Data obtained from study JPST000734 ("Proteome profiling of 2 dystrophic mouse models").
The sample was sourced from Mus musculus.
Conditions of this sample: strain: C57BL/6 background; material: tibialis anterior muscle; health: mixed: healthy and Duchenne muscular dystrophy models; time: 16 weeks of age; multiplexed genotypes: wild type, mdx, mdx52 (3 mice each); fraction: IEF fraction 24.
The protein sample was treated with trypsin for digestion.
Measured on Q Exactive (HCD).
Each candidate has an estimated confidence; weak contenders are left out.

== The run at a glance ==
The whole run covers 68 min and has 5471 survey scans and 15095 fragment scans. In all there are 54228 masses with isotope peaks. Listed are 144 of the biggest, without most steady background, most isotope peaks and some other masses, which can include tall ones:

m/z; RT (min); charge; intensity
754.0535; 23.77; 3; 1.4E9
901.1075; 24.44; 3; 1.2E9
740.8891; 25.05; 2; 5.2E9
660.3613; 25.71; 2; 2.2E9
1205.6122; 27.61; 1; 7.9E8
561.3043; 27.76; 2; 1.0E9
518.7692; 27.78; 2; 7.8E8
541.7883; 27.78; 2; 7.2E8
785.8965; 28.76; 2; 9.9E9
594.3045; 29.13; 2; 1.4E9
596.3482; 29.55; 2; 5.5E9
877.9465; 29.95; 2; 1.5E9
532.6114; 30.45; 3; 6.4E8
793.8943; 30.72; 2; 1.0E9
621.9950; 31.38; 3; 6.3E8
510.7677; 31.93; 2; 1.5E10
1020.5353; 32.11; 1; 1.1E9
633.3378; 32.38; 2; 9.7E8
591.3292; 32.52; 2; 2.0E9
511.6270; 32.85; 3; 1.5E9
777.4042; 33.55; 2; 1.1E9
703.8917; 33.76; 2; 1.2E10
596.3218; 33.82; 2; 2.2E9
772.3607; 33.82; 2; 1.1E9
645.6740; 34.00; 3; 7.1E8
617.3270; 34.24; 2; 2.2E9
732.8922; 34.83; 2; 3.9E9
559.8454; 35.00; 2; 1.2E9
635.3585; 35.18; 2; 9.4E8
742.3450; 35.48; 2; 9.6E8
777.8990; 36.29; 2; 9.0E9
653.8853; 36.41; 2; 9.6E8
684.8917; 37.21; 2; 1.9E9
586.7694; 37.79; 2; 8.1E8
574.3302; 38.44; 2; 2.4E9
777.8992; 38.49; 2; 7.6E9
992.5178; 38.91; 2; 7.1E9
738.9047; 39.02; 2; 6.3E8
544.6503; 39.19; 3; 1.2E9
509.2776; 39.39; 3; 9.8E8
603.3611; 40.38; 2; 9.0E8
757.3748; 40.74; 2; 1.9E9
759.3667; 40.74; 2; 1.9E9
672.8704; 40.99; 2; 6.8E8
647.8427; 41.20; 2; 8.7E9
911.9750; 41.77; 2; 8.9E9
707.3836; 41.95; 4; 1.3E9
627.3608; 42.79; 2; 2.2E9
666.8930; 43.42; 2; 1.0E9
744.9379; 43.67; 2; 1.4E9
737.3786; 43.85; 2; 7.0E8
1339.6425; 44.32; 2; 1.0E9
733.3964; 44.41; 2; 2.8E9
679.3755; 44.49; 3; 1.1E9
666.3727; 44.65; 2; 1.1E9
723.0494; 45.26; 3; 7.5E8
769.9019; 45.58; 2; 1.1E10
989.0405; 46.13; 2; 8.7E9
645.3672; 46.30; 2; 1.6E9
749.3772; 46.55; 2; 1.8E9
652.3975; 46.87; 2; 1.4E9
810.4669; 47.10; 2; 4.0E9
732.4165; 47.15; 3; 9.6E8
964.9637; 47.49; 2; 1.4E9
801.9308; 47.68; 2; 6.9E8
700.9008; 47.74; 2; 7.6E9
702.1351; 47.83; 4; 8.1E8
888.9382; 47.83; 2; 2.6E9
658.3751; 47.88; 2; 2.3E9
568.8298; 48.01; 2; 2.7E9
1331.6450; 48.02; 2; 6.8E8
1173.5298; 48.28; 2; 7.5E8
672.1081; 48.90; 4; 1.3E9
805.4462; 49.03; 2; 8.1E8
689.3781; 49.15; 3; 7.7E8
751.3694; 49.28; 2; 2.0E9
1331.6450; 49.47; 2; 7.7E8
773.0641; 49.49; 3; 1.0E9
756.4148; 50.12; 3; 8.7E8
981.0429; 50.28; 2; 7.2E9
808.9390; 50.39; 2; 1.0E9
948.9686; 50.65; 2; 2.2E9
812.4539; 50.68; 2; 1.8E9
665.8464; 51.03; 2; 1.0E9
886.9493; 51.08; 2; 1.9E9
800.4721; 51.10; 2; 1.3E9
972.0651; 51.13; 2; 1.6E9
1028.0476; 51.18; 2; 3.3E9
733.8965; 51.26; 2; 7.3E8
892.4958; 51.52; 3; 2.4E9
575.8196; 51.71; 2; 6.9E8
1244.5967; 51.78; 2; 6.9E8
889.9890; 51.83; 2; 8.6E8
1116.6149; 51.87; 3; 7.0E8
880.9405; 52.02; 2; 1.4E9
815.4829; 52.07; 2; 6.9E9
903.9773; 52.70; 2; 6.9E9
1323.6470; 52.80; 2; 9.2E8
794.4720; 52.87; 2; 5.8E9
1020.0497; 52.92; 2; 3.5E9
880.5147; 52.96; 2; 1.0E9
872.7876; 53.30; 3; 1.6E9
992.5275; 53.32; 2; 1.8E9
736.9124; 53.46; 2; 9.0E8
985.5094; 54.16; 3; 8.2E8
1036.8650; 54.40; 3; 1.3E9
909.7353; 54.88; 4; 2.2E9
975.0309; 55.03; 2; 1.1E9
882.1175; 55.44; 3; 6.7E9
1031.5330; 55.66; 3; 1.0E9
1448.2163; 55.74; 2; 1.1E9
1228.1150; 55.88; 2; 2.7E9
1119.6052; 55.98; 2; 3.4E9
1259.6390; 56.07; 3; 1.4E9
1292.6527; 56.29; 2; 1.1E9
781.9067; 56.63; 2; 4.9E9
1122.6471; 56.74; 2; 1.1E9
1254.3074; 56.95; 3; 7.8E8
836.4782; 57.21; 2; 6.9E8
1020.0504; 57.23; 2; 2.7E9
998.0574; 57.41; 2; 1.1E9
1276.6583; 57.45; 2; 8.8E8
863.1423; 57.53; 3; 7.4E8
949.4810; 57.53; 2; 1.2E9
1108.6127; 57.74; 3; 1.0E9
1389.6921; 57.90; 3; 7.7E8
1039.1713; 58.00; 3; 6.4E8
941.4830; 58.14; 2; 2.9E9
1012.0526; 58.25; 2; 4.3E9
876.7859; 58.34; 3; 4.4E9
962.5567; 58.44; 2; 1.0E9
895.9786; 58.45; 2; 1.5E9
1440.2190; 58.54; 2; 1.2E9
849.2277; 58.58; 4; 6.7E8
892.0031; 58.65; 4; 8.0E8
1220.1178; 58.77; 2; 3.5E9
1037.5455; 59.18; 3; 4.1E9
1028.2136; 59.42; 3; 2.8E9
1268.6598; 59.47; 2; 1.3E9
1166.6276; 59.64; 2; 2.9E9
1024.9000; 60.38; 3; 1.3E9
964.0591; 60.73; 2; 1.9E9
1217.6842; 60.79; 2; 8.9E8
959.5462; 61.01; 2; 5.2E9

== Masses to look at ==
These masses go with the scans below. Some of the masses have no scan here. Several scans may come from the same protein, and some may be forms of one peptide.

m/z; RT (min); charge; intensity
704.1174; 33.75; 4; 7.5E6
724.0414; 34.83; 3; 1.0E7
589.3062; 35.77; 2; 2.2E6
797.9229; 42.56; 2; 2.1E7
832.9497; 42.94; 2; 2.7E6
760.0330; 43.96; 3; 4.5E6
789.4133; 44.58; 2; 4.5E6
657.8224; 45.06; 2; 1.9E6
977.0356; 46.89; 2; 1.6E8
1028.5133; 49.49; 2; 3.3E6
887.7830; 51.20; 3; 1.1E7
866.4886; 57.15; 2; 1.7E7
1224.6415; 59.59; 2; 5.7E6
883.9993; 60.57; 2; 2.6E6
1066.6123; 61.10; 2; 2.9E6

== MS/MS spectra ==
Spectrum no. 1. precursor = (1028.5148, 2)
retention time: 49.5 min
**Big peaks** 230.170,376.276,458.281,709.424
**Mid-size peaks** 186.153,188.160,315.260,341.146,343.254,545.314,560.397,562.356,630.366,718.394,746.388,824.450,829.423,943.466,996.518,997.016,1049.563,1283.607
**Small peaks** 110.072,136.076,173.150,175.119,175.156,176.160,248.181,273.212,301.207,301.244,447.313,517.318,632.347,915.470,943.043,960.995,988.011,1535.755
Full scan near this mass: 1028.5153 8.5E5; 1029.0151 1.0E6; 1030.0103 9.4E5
Peptide candidates:
  (tmt)-IDSSNM(ox)NPQDFWK(tmt) | 0.99
From: Inactive phospholipase C-like protein 2 (Plcl2, Q8K394)
Fragment annotation: whole tag = 230.170, a1 = 315.260, internal PQD = 341.146, b1 = 343.254, y1 = 376.276, b2 = 458.281, a3 = 517.318, b3 = 545.314, y2 = 562.356, b4 = 632.347, y3 = 709.424, a5 = 718.394, b5 = 746.388, y4 = 824.450, b6-CH4SO = 829.423, b7-CH4SO = 943.466, precursor-CH4SO++ = 996.518, precursor-CH4SO++ iso1 = 997.016, y6 = 1049.563, b10-CH4SO = 1283.607

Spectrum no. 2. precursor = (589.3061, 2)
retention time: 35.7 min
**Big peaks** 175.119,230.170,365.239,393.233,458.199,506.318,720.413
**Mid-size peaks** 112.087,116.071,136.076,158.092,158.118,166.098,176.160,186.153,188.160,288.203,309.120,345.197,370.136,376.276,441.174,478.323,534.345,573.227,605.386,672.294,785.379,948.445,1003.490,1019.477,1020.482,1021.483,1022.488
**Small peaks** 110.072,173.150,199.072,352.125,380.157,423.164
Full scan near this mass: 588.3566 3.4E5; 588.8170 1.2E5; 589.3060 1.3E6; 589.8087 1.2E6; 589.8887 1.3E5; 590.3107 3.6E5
Peptide candidates:
  (tmt)-YIVDAD(-h2o)DR | 0.45
  (tmt)-YIVDADD(-h2o)R | 0.40
Localization is not certain.
From: Basigin (Bsg, P18572)
Fragment annotation, assuming the first: immonium R-NH3 = 112.087, immonium Y = 136.076, y1-NH3 = 158.092, y1 = 175.119, whole tag = 230.170, a1 = 365.239, y3-NH3 = 370.136, b1 = 393.233, y4-NH3 = 441.174, y4 = 458.199, a2 = 478.323, b2 = 506.318, y5 = 573.227, b3 = 605.386, y6 = 672.294, b4 = 720.413, y7 = 785.379, b7 = 1003.490

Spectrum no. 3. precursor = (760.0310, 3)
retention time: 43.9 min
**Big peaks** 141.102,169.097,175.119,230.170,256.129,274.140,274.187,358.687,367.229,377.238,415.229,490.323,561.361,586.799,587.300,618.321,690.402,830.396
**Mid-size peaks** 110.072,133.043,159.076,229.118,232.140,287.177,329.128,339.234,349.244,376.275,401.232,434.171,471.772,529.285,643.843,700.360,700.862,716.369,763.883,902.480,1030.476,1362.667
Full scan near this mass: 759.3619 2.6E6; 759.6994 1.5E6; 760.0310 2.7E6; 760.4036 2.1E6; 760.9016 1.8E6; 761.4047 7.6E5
Peptide candidates:
  (tmt)-HPHDIIDDINSWC(cam)SGVPS | 0.90
From: Large ribosomal subunit protein uL11 (Rpl12, Q8C2K0)
Fragment annotation: immonium H = 110.072, immonium C(cam) = 133.043, whole tag = 230.170, a1 = 339.234, b4++ = 358.687, b1 = 367.229, b5++ = 415.229, b6++ = 471.772, b7++ = 529.285, b8++ = 586.799, b8++ iso1 = 587.300, b10++ = 700.360, b10++ iso1 = 700.862, b4 = 716.369
Apparently also in the isolation window: (tmt)-FLAEPDSAGEVR, 2+, precursor 760.40. Ions: y1 = 175.119, y2 = 274.187, b2 = 490.323, b3 = 561.361, y6 = 618.321, b4 = 690.402, y8 = 830.396, b6 = 902.480, y10 = 1030.476

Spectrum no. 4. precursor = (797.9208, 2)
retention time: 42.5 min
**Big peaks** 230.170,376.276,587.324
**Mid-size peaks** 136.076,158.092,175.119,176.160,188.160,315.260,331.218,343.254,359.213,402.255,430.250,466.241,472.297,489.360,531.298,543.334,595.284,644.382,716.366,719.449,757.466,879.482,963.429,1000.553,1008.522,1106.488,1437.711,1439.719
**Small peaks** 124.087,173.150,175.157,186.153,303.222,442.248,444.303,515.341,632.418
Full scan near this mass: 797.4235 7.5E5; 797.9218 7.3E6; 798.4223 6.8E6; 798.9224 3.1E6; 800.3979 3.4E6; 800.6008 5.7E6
Peptide candidates:
  (tmt)-TAELLQDEYAGR | 0.98
From: Protein misato homolog 1 (Msto1, Q2YDW2)
Fragment annotation: immonium Y = 136.076, y1-NH3 = 158.092, y1 = 175.119, whole tag = 230.170, a1 = 303.222, b1 = 331.218, b2 = 402.255, y4 = 466.241, b3 = 531.298, y5 = 595.284, b4 = 644.382, b5 = 757.466, b7 = 1000.553
Apparently also in the isolation window: (tmt)-LEDEC(cam)TELK(tmt), 2+, precursor 797.92. Ions: y1 = 376.276, b2 = 472.297, y2 = 489.360, b3 = 587.324, b4 = 716.366, y4 = 719.449, y5 = 879.482, y6 = 1008.522, b7 = 1106.488

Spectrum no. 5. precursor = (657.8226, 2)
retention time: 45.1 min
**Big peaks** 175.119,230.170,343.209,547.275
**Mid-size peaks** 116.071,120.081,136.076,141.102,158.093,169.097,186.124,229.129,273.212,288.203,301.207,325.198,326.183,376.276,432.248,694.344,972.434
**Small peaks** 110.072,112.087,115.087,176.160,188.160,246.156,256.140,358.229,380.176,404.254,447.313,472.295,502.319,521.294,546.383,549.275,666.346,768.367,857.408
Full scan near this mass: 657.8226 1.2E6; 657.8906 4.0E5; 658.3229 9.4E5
Peptide candidates:
  (tmt)-AMDFYDPAR | 0.99
From: Bifunctional 3'-phosphoadenosine 5'-phosphosulfate synthase 2 (Papss2, O88428)
Fragment annotation: immonium R-NH3 = 112.087, immonium F = 120.081, immonium Y = 136.076, internal PA-CO = 141.102, y1-NH3 = 158.093, internal PA = 169.097, y1 = 175.119, y2-NH3 = 229.129, whole tag = 230.170, y2 = 246.156, a1 = 273.212, b1 = 301.207, y3-H2O = 325.198, y3-NH3 = 326.183, y3 = 343.209, a2 = 404.254, b2 = 432.248, b3 = 547.275, a4 = 666.346, b4 = 694.344, y6 = 768.367, b5 = 857.408, b6 = 972.434

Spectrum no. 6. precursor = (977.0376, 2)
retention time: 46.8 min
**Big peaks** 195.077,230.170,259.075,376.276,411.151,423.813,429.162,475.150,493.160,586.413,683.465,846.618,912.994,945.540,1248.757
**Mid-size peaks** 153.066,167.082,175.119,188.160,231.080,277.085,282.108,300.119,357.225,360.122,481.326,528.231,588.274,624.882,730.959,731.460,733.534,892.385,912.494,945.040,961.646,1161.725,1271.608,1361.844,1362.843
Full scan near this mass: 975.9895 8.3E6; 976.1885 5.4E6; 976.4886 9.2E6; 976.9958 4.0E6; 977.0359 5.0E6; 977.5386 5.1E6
Peptide candidates:
  (ac)-SM(ox)TDVLSAEDIK(tmt)K(tmt) | 0.99
From: Parvalbumin alpha (Pvalb, P32848)
Fragment annotation: whole tag = 230.170, b2-H2O = 259.075, b2 = 277.085, b3-H2O = 360.122, y1 = 376.276, b4-CH4SO = 429.162, b4-H2O = 475.150, b4 = 493.160, b5-CH4SO = 528.231, y7++ = 624.882, y9++ = 730.959, y9++ iso1 = 731.460, y2 = 733.534, y3 = 846.618, precursor-CH4SO++ = 945.040, precursor-CH4SO++ iso1 = 945.540, y4 = 961.646, y6 = 1161.725, y7 = 1248.757, y8 = 1361.844, y8 iso1 = 1362.843

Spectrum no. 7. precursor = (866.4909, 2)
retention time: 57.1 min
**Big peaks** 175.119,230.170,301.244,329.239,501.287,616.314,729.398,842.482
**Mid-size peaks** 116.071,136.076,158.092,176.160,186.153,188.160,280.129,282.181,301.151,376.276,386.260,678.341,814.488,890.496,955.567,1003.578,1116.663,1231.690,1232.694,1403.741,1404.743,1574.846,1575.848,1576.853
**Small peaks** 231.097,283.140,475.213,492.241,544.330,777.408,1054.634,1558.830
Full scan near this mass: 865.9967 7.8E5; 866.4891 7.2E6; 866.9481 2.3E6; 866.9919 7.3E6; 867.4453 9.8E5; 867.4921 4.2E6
Peptide candidates:
  (tmt)-VGDDLILVSVSSE(me)R | 0.90
From: Ryanodine receptor 1 (Ryr1, E9PZQ0) (or a close relative)
Fragment annotation: y1-NH3 = 158.092, y1 = 175.119, whole tag = 230.170, internal SE(me) = 231.097, y2-NH3 = 301.151, a1 = 301.244, b1 = 329.239, b2 = 386.260, y4-NH3 = 475.213, y4 = 492.241, b3 = 501.287, b4 = 616.314, y6 = 678.341, b5 = 729.398, y7 = 777.408, a6 = 814.488, b6 = 842.482, y8 = 890.496, b7 = 955.567, y9 = 1003.578, b8 = 1054.634, y10 = 1116.663, y11 = 1231.690, y11 iso1 = 1232.694, y13 = 1403.741, y13 iso1 = 1404.743

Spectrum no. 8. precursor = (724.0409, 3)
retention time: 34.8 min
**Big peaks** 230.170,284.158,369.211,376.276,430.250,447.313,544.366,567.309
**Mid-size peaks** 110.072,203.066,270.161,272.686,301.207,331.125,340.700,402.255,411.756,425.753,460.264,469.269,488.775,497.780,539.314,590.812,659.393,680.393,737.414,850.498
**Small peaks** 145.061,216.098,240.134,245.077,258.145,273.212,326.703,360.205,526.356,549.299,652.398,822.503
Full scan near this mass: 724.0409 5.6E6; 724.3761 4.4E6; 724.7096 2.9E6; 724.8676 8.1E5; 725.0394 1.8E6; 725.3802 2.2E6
Peptide candidates:
  (tmt)-AEHLGLSGADSDEDPAK(tmt) | 0.99
From: Protein cordon-bleu (Cobl, Q5NBX1)
Fragment annotation: immonium H = 110.072, internal SG = 145.061, internal DS = 203.066, internal SGA = 216.098, whole tag = 230.170, internal GLS-H2O = 240.134, internal DE = 245.077, internal GLS = 258.145, y3++ = 272.686, a1 = 273.212, b3++ = 284.158, b1 = 301.207, internal SGAD = 331.125, b4++ = 340.700, b5-H2O++ = 360.205, b5++ = 369.211, y1 = 376.276, a2 = 402.255, b6++ = 425.753, b2 = 430.250, y2 = 447.313, b7-H2O++ = 460.264, b7++ = 469.269, b8-H2O++ = 488.775, b8++ = 497.780, y3-H2O = 526.356, a3 = 539.314, y3 = 544.366, b3-H2O = 549.299, b3 = 567.309, b10++ = 590.812, a4 = 652.398, y4 = 659.393, b4 = 680.393, b5 = 737.414, a6 = 822.503, b6 = 850.498

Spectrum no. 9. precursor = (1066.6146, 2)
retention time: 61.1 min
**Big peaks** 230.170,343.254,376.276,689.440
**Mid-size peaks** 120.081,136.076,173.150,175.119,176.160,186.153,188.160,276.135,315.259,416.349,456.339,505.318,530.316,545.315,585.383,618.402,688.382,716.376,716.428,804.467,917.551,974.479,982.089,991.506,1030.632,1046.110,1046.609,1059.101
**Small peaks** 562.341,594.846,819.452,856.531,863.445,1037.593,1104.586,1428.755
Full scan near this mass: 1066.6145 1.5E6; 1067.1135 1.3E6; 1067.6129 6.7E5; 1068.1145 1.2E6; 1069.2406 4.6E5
Peptide candidates:
  (tmt)-LIEGLTFQGLDSLEVLR | 0.90
From: Leucine-rich repeats and immunoglobulin-like domains protein 1 (Lrig1, P70193)
Fragment annotation: immonium F = 120.081, y1 = 175.119, whole tag = 230.170, a1 = 315.259, b1 = 343.254, b2 = 456.339, b3 = 585.383, y6 = 716.428, b6 = 856.531

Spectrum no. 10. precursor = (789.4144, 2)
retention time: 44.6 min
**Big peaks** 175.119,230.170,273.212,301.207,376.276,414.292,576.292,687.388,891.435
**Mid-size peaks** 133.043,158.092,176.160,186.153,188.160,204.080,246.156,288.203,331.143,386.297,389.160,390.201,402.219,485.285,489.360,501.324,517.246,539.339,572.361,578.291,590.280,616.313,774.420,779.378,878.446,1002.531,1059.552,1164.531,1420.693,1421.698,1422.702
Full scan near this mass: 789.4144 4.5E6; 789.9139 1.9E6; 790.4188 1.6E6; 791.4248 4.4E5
Peptide candidates:
  (tmt)-AISADSIDGIC(cam)AR | 0.99
From: DCN1-like protein 3 (Dcun1d3, Q8K0V2)
Fragment annotation: immonium C(cam) = 133.043, y1-NH3 = 158.092, y1 = 175.119, whole tag = 230.170, y2 = 246.156, a1 = 273.212, b1 = 301.207, internal GIC(cam) = 331.143, a2 = 386.297, y3-NH3 = 389.160, b2 = 414.292, b3 = 501.324, b4 = 572.361, y5 = 576.292, b5 = 687.388, b6 = 774.420, y8 = 891.435, b8 = 1002.531, b9 = 1059.552, y11 = 1164.531

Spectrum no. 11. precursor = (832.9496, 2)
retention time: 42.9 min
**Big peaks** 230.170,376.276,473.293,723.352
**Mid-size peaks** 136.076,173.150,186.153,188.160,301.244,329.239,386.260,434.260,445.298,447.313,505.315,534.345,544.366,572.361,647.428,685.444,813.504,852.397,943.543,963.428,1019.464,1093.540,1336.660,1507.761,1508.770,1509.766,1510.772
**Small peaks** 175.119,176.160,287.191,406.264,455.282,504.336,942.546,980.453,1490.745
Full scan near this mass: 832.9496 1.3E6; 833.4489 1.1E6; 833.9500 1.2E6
Peptide candidates: unassigned

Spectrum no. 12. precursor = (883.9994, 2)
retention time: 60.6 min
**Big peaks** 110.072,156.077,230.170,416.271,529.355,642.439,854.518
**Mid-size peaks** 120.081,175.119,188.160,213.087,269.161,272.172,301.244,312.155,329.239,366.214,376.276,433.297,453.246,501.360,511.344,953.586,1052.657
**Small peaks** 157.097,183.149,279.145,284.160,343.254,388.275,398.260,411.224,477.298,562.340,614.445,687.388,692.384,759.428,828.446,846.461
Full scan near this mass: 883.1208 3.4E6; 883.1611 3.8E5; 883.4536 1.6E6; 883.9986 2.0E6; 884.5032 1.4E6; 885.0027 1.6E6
Peptide candidates:
  (tmt)-VSILPDVVFDSPLH | 0.99
From: Suppressor of fused homolog (Sufu, Q9Z0P7)
Fragment annotation: immonium H = 110.072, immonium F = 120.081, y1 = 156.077, internal PD = 213.087, whole tag = 230.170, y2 = 269.161, a1 = 301.244, internal PDV = 312.155, b1 = 329.239, y3 = 366.214, a2 = 388.275, b2-H2O = 398.260, internal PDVV = 411.224, b2 = 416.271, y4 = 453.246, a3 = 501.360, b3-H2O = 511.344, b3 = 529.355, a4 = 614.445, b4 = 642.439, b6 = 854.518, b7 = 953.586, b8 = 1052.657

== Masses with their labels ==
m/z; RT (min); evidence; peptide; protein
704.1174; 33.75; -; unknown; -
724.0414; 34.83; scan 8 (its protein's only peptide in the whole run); (tmt)-AEHLGLSGADSDEDPAK(tmt); Cobl (rests on one peptide)
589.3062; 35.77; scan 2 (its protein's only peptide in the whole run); (tmt)-YIVDAD(-h2o)DR (site uncertain); Bsg (rests on one peptide)
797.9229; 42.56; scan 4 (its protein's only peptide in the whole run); (tmt)-TAELLQDEYAGR; Msto1 (rests on one peptide)
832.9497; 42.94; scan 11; unknown; -
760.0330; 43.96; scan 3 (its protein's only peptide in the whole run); (tmt)-HPHDIIDDINSWC(cam)SGVPS; Rpl12 (rests on one peptide)
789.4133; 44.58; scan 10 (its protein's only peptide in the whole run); (tmt)-AISADSIDGIC(cam)AR; Dcun1d3 (rests on one peptide)
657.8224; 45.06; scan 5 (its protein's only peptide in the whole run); (tmt)-AMDFYDPAR; Papss2 (rests on one peptide)
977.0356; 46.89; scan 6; (ac)-SM(ox)TDVLSAEDIK(tmt)K(tmt); Pvalb
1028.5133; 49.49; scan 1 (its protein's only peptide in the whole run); (tmt)-IDSSNM(ox)NPQDFWK(tmt); Plcl2 (rests on one peptide)
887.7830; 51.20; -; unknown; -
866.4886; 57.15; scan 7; (tmt)-VGDDLILVSVSSE(me)R; Ryr1 (or a close relative)
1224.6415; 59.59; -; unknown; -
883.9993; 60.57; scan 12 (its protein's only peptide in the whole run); (tmt)-VSILPDVVFDSPLH; Sufu (rests on one peptide)
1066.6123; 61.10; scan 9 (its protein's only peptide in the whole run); (tmt)-LIEGLTFQGLDSLEVLR; Lrig1 (rests on one peptide)